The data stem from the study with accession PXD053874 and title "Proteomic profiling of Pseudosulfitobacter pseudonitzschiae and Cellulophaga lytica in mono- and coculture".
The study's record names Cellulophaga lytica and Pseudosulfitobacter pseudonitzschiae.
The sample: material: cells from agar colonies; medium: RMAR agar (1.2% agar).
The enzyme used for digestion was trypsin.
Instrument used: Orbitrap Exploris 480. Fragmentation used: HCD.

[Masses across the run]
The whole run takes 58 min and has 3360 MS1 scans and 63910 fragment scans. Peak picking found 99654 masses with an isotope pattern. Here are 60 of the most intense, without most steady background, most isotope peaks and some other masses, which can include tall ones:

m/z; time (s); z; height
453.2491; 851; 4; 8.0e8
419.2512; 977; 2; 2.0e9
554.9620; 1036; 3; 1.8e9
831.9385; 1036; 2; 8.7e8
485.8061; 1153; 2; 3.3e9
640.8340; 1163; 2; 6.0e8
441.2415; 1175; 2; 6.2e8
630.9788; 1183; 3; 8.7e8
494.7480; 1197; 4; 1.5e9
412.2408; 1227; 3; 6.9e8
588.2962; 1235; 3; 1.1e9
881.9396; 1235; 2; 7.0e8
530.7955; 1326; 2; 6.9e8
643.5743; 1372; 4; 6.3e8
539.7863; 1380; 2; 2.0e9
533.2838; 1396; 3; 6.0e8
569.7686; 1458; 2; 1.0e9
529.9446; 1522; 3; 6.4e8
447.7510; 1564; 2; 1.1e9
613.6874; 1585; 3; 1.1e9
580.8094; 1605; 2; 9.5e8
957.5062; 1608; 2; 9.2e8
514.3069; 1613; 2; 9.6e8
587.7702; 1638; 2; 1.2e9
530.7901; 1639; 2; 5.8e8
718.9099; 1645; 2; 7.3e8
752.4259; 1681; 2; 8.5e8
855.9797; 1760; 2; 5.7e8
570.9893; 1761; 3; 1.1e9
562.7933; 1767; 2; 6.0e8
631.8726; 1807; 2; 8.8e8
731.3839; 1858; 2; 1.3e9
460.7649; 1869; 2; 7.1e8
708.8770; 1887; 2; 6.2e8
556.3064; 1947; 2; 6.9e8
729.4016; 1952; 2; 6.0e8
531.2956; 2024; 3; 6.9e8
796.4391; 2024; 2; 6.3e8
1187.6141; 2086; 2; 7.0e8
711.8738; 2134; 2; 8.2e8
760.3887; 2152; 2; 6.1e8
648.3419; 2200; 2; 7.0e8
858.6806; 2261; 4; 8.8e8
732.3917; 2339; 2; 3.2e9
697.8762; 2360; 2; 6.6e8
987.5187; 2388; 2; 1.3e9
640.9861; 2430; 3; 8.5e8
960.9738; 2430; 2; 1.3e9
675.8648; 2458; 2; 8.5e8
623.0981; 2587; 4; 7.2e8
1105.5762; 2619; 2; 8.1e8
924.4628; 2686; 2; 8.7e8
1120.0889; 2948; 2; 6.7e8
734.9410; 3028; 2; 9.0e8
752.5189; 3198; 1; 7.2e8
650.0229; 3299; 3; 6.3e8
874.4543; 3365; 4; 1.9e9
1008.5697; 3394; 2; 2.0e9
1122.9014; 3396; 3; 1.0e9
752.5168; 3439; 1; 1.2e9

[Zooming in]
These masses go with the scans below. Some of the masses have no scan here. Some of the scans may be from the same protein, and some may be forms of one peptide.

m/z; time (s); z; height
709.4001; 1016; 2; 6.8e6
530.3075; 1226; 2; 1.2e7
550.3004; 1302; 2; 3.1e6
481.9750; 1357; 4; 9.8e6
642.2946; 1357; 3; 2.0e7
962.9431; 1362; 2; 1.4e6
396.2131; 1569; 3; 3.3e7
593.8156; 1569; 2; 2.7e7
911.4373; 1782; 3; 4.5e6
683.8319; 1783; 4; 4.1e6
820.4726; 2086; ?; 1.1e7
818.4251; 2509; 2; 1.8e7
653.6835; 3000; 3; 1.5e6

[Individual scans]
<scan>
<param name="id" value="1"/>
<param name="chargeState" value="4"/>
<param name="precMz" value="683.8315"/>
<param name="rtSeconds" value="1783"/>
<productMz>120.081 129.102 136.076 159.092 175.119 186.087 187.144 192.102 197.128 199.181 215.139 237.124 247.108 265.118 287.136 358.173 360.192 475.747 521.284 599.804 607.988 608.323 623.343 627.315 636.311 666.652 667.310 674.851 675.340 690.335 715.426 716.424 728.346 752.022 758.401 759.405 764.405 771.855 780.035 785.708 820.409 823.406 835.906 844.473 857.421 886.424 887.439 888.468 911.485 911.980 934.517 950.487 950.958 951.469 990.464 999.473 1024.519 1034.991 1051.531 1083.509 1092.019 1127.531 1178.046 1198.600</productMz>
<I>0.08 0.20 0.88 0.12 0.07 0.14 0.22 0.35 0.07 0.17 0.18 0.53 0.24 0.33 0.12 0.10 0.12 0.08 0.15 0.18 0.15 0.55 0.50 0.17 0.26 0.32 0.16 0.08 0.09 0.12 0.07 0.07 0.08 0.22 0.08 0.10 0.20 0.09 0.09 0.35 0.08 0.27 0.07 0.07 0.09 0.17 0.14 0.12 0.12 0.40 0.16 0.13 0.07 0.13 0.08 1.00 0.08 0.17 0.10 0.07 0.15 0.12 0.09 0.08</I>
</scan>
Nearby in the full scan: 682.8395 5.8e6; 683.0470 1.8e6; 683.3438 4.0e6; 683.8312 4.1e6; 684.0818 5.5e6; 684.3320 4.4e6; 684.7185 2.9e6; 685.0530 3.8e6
Ranking:
* YTLTANAPETKDNDFTWKDFQAR (confidence 0.99)
From: Methionine--tRNA ligase (metG, F0RBD4)
Fragment ions: 120.08 imm(F) | 136.08 imm(Y) | 159.09 imm(W) | 175.12 y1 | 186.09 int AN | 187.14 int TL-CO | 197.13 int TL-H2O | 215.14 int TL | 237.12 a2 | 247.11 b2-H2O | 265.12 b2 | 287.14 int TAN | 358.17 int KDN | 360.19 b3-H2O | 475.75 y7 2+ | 521.28 y4 | 599.80 y9 2+ | 636.31 y5 | 666.65 y16 3+ | 690.34 y17 3+ | 728.35 y18 3+ | 752.02 y19 3+ | 764.41 y6 | 771.86 y12 2+ | 785.71 y20 3+ | 823.41 y21 3+ | 835.91 y13 2+ | 886.42 y14 2+ | 950.49 y7 | 990.46 y16-H2O 2+ | 999.47 y16 2+ | 1034.99 y17 2+ | 1051.53 y8 | 1083.51 y18-NH3 2+ | 1092.02 y18 2+ | 1127.53 y19 2+ | 1178.05 y20 2+ | 1198.60 y9

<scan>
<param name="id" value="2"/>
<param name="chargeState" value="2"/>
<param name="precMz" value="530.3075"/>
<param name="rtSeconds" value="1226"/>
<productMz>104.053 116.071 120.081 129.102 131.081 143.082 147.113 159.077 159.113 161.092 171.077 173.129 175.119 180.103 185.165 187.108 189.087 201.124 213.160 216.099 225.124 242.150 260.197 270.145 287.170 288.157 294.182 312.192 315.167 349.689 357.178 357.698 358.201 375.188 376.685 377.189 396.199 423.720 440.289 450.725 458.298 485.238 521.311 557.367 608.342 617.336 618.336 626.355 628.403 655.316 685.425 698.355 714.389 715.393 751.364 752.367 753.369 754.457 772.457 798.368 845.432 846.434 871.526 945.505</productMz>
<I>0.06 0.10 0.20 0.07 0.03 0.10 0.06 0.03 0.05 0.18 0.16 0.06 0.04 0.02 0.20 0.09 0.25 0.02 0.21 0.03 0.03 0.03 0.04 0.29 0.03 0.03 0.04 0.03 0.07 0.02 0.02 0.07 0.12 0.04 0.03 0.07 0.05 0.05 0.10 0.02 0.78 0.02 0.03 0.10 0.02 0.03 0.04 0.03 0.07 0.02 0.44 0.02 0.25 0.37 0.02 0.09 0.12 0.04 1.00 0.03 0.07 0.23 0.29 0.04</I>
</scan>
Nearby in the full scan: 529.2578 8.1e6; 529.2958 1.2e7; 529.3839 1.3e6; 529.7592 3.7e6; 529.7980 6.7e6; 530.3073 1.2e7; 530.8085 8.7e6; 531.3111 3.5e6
Ranking:
* STVSGAVPTLK (confidence 0.99)
From: Methionine--tRNA ligase (metG, F0RBD4)
Fragment ions: 129.10 y1-H2O | 147.11 y1 | 159.11 int VS-CO | 161.09 a2 | 171.08 b2-H2O | 173.13 int TV-CO | 187.11 int VS | 189.09 b2 | 201.12 int TV | 216.10 int SGA | 260.20 y2 | 270.15 b3-H2O | 288.16 b3 | 294.18 int PTL-H2O | 312.19 int PTL | 315.17 int VSGA | 357.18 b4-H2O | 375.19 b4 | 440.29 y4-H2O | 458.30 y4 | 485.24 b6-H2O | 557.37 y5 | 628.40 y6 | 685.43 y7 | 772.46 y8 | 871.53 y9

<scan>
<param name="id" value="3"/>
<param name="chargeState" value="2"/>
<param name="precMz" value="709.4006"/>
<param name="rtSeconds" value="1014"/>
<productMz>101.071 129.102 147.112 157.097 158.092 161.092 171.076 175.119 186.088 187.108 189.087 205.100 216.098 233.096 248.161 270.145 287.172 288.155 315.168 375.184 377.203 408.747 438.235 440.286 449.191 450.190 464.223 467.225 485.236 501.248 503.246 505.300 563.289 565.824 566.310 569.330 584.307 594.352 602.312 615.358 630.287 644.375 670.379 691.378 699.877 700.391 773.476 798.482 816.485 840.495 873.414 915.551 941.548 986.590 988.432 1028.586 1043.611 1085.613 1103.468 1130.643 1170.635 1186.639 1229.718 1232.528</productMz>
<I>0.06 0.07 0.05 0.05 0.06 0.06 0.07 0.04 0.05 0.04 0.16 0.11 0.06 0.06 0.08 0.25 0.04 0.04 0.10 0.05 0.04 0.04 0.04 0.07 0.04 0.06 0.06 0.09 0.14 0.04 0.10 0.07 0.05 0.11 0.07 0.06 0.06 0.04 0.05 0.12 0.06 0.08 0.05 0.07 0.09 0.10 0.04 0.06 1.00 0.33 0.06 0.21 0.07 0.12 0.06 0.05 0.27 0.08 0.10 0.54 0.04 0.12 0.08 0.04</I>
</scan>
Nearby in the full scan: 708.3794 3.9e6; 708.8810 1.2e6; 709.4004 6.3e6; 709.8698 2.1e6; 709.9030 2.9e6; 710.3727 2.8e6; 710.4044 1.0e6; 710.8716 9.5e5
Against scan 2, this peptide measures about 358.19 Da heavier. Recurring here: that scan's b2, b3, b4 and y1. Shifted by that mass: that scan's y4 to 816.49 (y7 here), y5 to 915.55 (y8 here), y6 to 986.59 (y9 here), y7 to 1043.61 (y10 here), y8 to 1130.64 (y11 here).
Ranking:
* STVSGAVPTLKETK (confidence 0.99)
From: Methionine--tRNA ligase (metG, F0RBD4)
Fragment ions: 129.10 y1-H2O | 147.11 y1 | 161.09 a2 | 171.08 b2-H2O | 187.11 int VS | 189.09 b2 | 216.10 int SGA | 248.16 y2 | 270.15 b3-H2O | 288.16 b3 | 315.17 int VSGA | 375.18 b4 | 377.20 y3 | 408.75 y7 2+ | 440.29 int PTLK | 485.24 b6-H2O | 503.25 b6 | 505.30 y4 | 565.82 y11 2+ | 569.33 int PTLKE | 584.31 b7-H2O | 602.31 b7 | 615.36 y12 2+ | 670.38 int PTLKET | 700.39 prec-H2O 2+ | 816.49 y7 | 915.55 y8 | 986.59 y9 | 1043.61 y10 | 1130.64 y11 | 1170.64 b12 | 1229.72 y12
Further peaks fit a co-eluting peptide: NAQDDGSVEYYR, 2+, precursor 708.81. Ions: 175.12 y1 | 186.09 b2 | 501.25 y3 | 630.29 y4 | 873.41 y7 | 988.43 y8 | 1103.47 y9

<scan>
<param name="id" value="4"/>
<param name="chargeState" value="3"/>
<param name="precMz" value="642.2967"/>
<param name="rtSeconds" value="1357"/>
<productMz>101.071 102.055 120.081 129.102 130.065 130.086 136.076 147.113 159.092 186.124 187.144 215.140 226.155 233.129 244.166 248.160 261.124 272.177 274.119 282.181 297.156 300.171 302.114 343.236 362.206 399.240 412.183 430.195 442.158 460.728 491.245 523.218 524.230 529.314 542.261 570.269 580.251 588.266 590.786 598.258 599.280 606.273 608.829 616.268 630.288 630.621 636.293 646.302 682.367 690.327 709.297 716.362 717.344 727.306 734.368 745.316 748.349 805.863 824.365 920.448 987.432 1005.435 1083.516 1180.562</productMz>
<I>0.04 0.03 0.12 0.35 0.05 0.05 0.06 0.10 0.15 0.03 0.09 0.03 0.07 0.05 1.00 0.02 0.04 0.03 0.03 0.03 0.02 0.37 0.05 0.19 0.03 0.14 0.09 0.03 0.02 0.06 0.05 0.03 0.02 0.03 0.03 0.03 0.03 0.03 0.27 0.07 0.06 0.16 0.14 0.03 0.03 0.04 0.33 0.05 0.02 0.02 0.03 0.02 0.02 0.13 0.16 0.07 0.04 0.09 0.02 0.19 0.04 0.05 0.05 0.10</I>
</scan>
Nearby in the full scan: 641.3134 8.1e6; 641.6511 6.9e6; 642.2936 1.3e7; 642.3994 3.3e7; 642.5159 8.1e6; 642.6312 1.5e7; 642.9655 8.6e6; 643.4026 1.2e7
Ranking:
* EGKDWEPYWKDENTK (confidence 0.99)
From: Methionine--tRNA ligase (metG, F0RBD4)
Fragment ions: 102.06 a1 | 129.10 y1-H2O | 130.09 y1-NH3 | 136.08 imm(Y) | 147.11 y1 | 159.09 imm(W) | 186.12 int GK | 233.13 int PY-CO | 248.16 y2 | 261.12 int PY | 274.12 int DW-CO | 297.16 b3-H2O | 302.11 int DW | 362.21 y3 | 412.18 b4-H2O | 430.20 b4 | 460.73 y7 2+ | 491.25 y4 | 542.26 y8 2+ | 588.27 y5-H2O | 590.79 y9 2+ | 598.26 b5-H2O | 599.28 y14 3+ | 606.27 y5 | 616.27 b5 | 636.29 prec-H2O 3+ | 646.30 y10-H2O 2+ | 690.33 int PYWKD | 716.36 y6-H2O | 717.34 y6-NH3 | 727.31 b6-H2O | 734.37 y6 | 745.32 b6 | 748.35 y11 2+ | 805.86 y12 2+ | 824.37 b7-H2O | 920.45 y7 | 987.43 b8-H2O | 1005.44 b8 | 1083.52 y8 | 1180.56 y9

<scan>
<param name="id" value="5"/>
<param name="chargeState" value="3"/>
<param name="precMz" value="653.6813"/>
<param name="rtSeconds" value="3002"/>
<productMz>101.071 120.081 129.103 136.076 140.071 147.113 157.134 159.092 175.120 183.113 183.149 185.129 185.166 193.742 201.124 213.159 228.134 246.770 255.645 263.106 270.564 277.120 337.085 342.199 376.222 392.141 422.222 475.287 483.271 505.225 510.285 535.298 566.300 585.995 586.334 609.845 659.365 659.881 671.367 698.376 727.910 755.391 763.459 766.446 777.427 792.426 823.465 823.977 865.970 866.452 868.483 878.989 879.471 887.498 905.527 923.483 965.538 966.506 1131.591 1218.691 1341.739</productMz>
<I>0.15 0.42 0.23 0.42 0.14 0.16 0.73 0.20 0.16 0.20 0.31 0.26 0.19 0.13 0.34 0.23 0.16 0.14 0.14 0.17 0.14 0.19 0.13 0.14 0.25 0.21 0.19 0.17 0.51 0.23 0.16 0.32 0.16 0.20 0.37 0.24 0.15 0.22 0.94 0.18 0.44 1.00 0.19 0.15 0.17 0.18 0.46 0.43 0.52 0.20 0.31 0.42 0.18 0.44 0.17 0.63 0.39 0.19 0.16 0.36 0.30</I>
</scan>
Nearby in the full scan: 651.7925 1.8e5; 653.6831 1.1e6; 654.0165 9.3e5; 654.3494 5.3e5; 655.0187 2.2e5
Ranking:
* VLYVWFDAPIGYISSTK (confidence 0.99)
From: Methionine--tRNA ligase (metG, F0RBD4)
Fragment ions: 120.08 imm(F) | 129.10 y1-H2O | 136.08 imm(Y) | 147.11 y1 | 159.09 y3-H2O 2+ | 185.17 a2 | 213.16 b2 | 376.22 b3 | 422.22 y4 | 475.29 b4 | 483.27 y9 2+ | 698.38 y6 | 755.39 y7 | 868.48 y8 | 923.48 b7 | 965.54 y9
Further peaks fit a co-eluting peptide: AIQNTLVEALKEINVFR, 3+, precursor 653.37. Ions: 175.12 y1 | 185.13 b2 | 535.30 y4 | 777.43 y6 | 905.53 y7 | 1218.69 y10

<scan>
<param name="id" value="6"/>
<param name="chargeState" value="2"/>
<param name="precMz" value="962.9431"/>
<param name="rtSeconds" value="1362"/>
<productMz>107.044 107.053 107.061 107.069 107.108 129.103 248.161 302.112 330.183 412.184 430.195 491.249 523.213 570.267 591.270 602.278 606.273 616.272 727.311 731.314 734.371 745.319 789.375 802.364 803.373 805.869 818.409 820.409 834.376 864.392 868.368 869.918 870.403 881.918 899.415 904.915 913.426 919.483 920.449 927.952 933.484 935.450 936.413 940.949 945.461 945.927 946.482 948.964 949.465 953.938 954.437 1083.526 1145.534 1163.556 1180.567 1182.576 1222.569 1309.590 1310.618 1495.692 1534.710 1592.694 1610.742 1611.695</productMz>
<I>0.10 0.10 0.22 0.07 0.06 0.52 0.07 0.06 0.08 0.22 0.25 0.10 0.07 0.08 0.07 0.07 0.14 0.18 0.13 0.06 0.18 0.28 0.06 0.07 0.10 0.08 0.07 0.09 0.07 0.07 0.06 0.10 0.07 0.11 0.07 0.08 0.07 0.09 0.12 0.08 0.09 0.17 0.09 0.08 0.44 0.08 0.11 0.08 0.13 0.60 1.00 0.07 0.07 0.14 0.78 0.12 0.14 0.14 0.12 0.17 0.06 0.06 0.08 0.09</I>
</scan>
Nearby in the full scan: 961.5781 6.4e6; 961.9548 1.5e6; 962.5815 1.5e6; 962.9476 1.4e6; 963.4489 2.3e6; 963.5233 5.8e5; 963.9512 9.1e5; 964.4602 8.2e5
The same neutral mass as scan 4, at another charge and at about the same time. The peaks in common include scan 4's y2, y4, y5, y6, y7, y8, y9 and y12 2+.
Ranking:
* EGKDWEPYWKDENTK (confidence 0.99)
From: Methionine--tRNA ligase (metG, F0RBD4)
Fragment ions: 129.10 y1-H2O | 248.16 y2 | 412.18 b4-H2O | 430.20 b4 | 491.25 y4 | 606.27 y5 | 616.27 b5 | 727.31 b6-H2O | 734.37 y6 | 745.32 b6 | 805.87 y12 2+ | 869.92 y13 2+ | 920.45 y7 | 953.94 prec-H2O 2+ | 954.44 prec-NH3 2+ | 1083.53 y8 | 1163.56 y9-NH3 | 1180.57 y9 | 1495.69 y11 | 1592.69 y12-H2O

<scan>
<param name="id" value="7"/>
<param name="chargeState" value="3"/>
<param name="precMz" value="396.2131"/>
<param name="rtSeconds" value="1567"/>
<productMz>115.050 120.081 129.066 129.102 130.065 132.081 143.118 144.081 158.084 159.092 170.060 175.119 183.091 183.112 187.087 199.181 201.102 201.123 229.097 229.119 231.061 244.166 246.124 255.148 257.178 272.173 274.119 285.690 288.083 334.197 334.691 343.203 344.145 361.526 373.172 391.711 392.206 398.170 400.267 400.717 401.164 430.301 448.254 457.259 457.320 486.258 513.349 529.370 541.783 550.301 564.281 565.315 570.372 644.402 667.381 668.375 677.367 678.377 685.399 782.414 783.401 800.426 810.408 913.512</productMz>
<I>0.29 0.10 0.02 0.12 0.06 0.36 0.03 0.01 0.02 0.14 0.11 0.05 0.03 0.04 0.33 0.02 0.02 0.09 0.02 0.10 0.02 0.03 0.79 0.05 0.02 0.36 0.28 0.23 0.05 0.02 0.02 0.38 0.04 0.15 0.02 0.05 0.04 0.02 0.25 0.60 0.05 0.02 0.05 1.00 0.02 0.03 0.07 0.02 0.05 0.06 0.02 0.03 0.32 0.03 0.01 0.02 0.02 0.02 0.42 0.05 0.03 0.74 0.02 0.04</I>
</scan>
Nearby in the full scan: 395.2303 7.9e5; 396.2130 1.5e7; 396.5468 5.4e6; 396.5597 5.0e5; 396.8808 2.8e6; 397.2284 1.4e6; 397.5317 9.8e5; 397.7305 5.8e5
Ranking:
* SWIDDGLKPR (confidence 0.99)
From: Methionine--tRNA ligase (metG, F0RBD4)
Fragment ions: 159.09 imm(W) | 175.12 y1 | 201.12 int ID-CO | 229.12 int ID | 231.06 int DD | 246.12 a2 | 255.15 y2-NH3 | 257.18 y4 2+ | 272.17 y2 | 274.12 b2 | 285.69 y5 2+ | 288.08 int DDG | 334.20 y6-H2O 2+ | 334.69 y6-NH3 2+ | 343.20 y6 2+ | 344.15 int IDD | 391.71 y7-H2O 2+ | 392.21 y7-NH3 2+ | 400.27 y3 | 400.72 y7 2+ | 401.16 int IDDG | 448.25 y8-H2O 2+ | 457.26 y8 2+ | 513.35 y4 | 541.78 y9-NH3 2+ | 550.30 y9 2+ | 570.37 y5 | 668.38 y6-NH3 | 685.40 y6 | 782.41 y7-H2O | 783.40 y7-NH3 | 800.43 y7 | 913.51 y8

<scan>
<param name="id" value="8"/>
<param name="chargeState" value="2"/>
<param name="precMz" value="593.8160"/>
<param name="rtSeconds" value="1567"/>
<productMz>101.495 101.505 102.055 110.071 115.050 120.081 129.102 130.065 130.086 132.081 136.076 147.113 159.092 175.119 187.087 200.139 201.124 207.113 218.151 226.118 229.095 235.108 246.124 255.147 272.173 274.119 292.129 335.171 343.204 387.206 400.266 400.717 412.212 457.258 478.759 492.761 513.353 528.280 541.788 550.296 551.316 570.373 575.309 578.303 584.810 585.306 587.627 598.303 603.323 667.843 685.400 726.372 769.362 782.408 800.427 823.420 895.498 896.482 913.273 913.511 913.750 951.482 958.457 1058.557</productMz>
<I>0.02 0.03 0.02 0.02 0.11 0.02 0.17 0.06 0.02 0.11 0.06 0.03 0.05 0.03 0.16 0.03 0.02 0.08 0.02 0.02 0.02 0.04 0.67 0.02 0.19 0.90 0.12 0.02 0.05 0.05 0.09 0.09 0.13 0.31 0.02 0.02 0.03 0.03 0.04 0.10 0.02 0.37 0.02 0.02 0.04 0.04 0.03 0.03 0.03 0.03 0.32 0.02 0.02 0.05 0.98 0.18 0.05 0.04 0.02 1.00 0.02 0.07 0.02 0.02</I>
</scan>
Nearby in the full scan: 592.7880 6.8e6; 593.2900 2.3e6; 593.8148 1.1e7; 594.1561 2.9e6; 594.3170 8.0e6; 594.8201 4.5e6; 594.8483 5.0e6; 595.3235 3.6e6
The same neutral mass as scan 7, in a different charge state and at about the same time. The peaks in common include that scan's y5, y6, y6 2+, y7, y7 2+, y8, y8 2+ and y9 2+.
Ranking:
* SWIDDGLKPR (confidence 0.99)
From: Methionine--tRNA ligase (metG, F0RBD4)
Fragment ions: 159.09 imm(W) | 175.12 y1 | 246.12 a2 | 255.15 y2-NH3 | 272.17 y2 | 274.12 b2 | 343.20 y6 2+ | 387.21 b3 | 400.27 y3 | 400.72 y7 2+ | 457.26 y8 2+ | 513.35 y4 | 541.79 y9-NH3 2+ | 550.30 y9 2+ | 570.37 y5 | 584.81 prec-H2O 2+ | 585.31 prec-NH3 2+ | 685.40 y6 | 800.43 y7 | 895.50 y8-H2O | 896.48 y8-NH3 | 913.51 y8

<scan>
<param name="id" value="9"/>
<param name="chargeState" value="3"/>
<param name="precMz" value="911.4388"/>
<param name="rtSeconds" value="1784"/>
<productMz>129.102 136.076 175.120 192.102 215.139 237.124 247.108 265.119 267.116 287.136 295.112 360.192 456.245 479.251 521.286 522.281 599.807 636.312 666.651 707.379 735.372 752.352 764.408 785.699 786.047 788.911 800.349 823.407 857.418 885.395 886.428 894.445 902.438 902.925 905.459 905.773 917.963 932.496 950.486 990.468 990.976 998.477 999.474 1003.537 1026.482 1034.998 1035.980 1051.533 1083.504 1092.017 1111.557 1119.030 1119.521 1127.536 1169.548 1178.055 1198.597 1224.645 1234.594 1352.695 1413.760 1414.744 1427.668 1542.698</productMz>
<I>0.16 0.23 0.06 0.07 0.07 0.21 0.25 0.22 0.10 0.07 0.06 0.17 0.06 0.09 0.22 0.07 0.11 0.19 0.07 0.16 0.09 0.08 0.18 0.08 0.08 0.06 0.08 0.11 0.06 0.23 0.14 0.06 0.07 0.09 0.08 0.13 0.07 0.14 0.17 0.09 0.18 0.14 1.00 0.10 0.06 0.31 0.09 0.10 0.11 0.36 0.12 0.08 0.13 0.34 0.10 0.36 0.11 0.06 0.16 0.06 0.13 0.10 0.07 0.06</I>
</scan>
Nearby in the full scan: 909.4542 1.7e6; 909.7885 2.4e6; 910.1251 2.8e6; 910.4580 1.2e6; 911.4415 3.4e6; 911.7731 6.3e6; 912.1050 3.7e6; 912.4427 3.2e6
Same neutral mass as scan 1, in a different charge state and at about the same time. Recurring here: that scan's y9 2+, y14 2+, y16 2+, y17 2+, y18 2+, y19 2+, y20 2+ and y21 3+.
Ranking:
* YTLTANAPETKDNDFTWKDFQAR (confidence 0.99)
From: Methionine--tRNA ligase (metG, F0RBD4)
Fragment ions: 136.08 imm(Y) | 175.12 y1 | 215.14 int TL | 237.12 a2 | 247.11 b2-H2O | 265.12 b2 | 287.14 int TAN | 360.19 b3-H2O | 456.25 int PETK | 479.25 b4 | 521.29 y4 | 599.81 y9 2+ | 636.31 y5 | 707.38 a7 | 735.37 b7 | 764.41 y6 | 823.41 y21 3+ | 886.43 y14 2+ | 905.77 prec-NH3 3+ | 950.49 y7 | 990.47 y16-H2O 2+ | 990.98 y16-H2O 2+ iso1 | 999.47 y16 2+ | 1026.48 y17-NH3 2+ | 1035.00 y17 2+ | 1051.53 y8 | 1083.50 y18-NH3 2+ | 1092.02 y18 2+ | 1119.03 y19-NH3 2+ | 1127.54 y19 2+ | 1169.55 y20-NH3 2+ | 1178.06 y20 2+ | 1198.60 y9 | 1234.59 y21 2+ | 1427.67 y11 | 1542.70 y12

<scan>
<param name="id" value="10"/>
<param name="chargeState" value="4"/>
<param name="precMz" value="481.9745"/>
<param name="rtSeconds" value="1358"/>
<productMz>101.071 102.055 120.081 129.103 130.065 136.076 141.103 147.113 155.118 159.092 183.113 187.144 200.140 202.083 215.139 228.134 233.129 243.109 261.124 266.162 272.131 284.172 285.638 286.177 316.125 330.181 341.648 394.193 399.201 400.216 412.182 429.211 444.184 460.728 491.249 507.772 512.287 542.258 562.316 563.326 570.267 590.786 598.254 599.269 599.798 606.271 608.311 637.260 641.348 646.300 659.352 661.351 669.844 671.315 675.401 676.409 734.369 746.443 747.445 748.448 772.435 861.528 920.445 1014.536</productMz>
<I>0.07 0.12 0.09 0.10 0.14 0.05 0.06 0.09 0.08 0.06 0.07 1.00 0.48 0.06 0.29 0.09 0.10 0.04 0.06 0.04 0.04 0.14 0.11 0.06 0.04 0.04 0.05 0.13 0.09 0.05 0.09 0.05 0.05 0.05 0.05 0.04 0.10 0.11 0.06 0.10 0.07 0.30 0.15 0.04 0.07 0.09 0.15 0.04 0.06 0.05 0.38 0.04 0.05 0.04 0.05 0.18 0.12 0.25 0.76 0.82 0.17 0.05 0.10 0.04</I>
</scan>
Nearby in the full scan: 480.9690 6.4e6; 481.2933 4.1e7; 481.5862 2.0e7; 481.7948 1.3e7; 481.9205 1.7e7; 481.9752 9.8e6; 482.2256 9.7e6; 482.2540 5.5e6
The same neutral mass as scan 4, in a different charge state and at about the same time. Shared peaks include that scan's y1, y4, y5, y6, y7, y7 2+, y8 2+ and y9 2+.
Ranking:
* EGKDWEPYWKDENTK (confidence 0.99)
From: Methionine--tRNA ligase (metG, F0RBD4)
Fragment ions: 102.06 a1 | 129.10 y1-H2O | 136.08 imm(Y) | 147.11 y1 | 159.09 imm(W) | 394.19 y9 3+ | 412.18 b4-H2O | 460.73 y7 2+ | 491.25 y4 | 542.26 y8 2+ | 590.79 y9 2+ | 606.27 y5 | 646.30 y10-H2O 2+ | 734.37 y6 | 920.45 y7
Further peaks fit a co-eluting peptide: NISNNQIFLDHK, 3+, precursor 481.59. Ions: 228.13 b2 | 284.17 y2 | 399.20 y3 | 429.21 b4 | 512.29 y4 | 659.35 y5 | 671.32 b6 | 772.44 y6 | 1014.54 y8

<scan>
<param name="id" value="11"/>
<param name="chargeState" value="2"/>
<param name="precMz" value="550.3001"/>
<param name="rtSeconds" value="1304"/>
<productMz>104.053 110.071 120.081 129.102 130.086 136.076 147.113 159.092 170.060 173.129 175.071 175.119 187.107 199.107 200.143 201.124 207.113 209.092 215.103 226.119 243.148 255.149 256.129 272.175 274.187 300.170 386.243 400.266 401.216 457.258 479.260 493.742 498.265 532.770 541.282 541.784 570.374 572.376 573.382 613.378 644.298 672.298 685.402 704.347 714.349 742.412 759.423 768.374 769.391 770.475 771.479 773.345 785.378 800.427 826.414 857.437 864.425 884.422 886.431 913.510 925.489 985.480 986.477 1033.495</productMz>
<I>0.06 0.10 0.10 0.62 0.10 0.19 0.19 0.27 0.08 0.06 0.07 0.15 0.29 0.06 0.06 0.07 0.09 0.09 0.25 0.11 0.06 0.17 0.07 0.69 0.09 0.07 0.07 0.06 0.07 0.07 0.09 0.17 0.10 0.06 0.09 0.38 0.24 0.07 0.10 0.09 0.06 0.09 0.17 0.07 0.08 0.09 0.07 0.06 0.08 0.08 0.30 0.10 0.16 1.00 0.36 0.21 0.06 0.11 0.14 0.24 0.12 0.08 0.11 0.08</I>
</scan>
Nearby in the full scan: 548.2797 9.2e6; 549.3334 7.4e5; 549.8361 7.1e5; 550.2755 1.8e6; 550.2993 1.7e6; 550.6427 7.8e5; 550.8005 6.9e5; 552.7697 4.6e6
Compared with scan 8, this peptide measures about 87.03 Da lighter. Shared peaks include that scan's y1, y2, y3, y5, y6, y7, y8 and y8 2+. Shifted by that mass: that scan's b3 to 300.17 (b2 here).
Ranking:
* WIDDGLKPR (confidence 0.99)
From: Methionine--tRNA ligase (metG, F0RBD4)
Fragment ions: 159.09 imm(W) | 175.12 y1 | 255.15 y2-NH3 | 272.18 y2 | 300.17 b2 | 400.27 y3 | 457.26 y8 2+ | 541.78 prec-NH3 2+ | 570.37 y5 | 685.40 y6 | 800.43 y7 | 913.51 y8 | 925.49 b8

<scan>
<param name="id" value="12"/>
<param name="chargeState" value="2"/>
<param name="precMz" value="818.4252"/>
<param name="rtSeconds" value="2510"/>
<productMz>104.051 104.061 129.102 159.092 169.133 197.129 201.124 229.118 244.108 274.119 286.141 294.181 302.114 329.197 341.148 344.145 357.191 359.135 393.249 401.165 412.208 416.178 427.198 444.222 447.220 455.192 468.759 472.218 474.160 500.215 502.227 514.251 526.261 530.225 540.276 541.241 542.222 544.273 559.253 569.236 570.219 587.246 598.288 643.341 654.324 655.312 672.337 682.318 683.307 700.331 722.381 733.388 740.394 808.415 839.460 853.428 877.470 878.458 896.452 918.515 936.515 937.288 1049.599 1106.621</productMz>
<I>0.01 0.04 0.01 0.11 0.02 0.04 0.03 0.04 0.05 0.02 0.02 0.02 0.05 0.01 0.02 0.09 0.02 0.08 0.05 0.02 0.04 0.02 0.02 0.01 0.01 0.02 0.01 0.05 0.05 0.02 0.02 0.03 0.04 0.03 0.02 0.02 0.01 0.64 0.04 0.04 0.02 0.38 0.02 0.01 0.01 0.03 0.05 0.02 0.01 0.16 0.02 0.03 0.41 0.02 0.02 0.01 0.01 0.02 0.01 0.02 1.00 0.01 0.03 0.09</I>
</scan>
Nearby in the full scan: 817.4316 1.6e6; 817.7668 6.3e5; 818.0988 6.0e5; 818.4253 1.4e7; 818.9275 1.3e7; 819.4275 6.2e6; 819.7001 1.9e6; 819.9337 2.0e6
Ranking:
* DLDWGIPVPVPGGEGK (confidence 0.99)
From: Methionine--tRNA ligase (metG, F0RBD4)
Fragment ions: 129.10 y1-H2O | 159.09 imm(W) | 169.13 int PV-CO | 197.13 int PV | 201.12 a2 | 229.12 b2 | 244.11 int WG | 274.12 int DW-CO | 294.18 int PVP | 302.11 int DW | 341.15 int PGGE | 344.15 b3 | 357.19 int WGI | 359.14 int DWG | 393.25 int PVPV | 447.22 y5 | 468.76 y10 2+ | 472.22 int LDWG | 502.23 a4 | 526.26 y6-H2O | 530.23 b4 | 544.27 y6 | 559.25 a5 | 569.24 b5-H2O | 587.25 b5 | 643.34 y7 | 672.34 a6 | 682.32 b6-H2O | 700.33 b6 | 722.38 y8-H2O | 740.39 y8 | 839.46 y9 | 896.45 b8 | 936.52 y10 | 1049.60 y11 | 1106.62 y12

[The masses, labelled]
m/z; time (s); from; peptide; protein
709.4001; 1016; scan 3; STVSGAVPTLKETK; metG
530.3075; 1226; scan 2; STVSGAVPTLK; metG
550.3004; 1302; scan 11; WIDDGLKPR; metG
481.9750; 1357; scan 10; EGKDWEPYWKDENTK; metG
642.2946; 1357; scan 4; EGKDWEPYWKDENTK; metG
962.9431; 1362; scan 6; EGKDWEPYWKDENTK; metG
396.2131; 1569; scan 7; SWIDDGLKPR; metG
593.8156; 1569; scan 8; SWIDDGLKPR; metG
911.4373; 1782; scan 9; YTLTANAPETKDNDFTWKDFQAR; metG
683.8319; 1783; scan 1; YTLTANAPETKDNDFTWKDFQAR; metG
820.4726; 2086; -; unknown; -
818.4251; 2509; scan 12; DLDWGIPVPVPGGEGK; metG
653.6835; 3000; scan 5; VLYVWFDAPIGYISSTK; metG

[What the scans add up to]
- Scans 1, 2, 3, 4, 5, 6, 7, 8, 9, 10, 11 and 12: 8 peptides of Methionine--tRNA ligase (metG, F0RBD4). These scans cover residues 180-193, 228-237, 242-274, 280-294 and 366-388 of its 692 residues.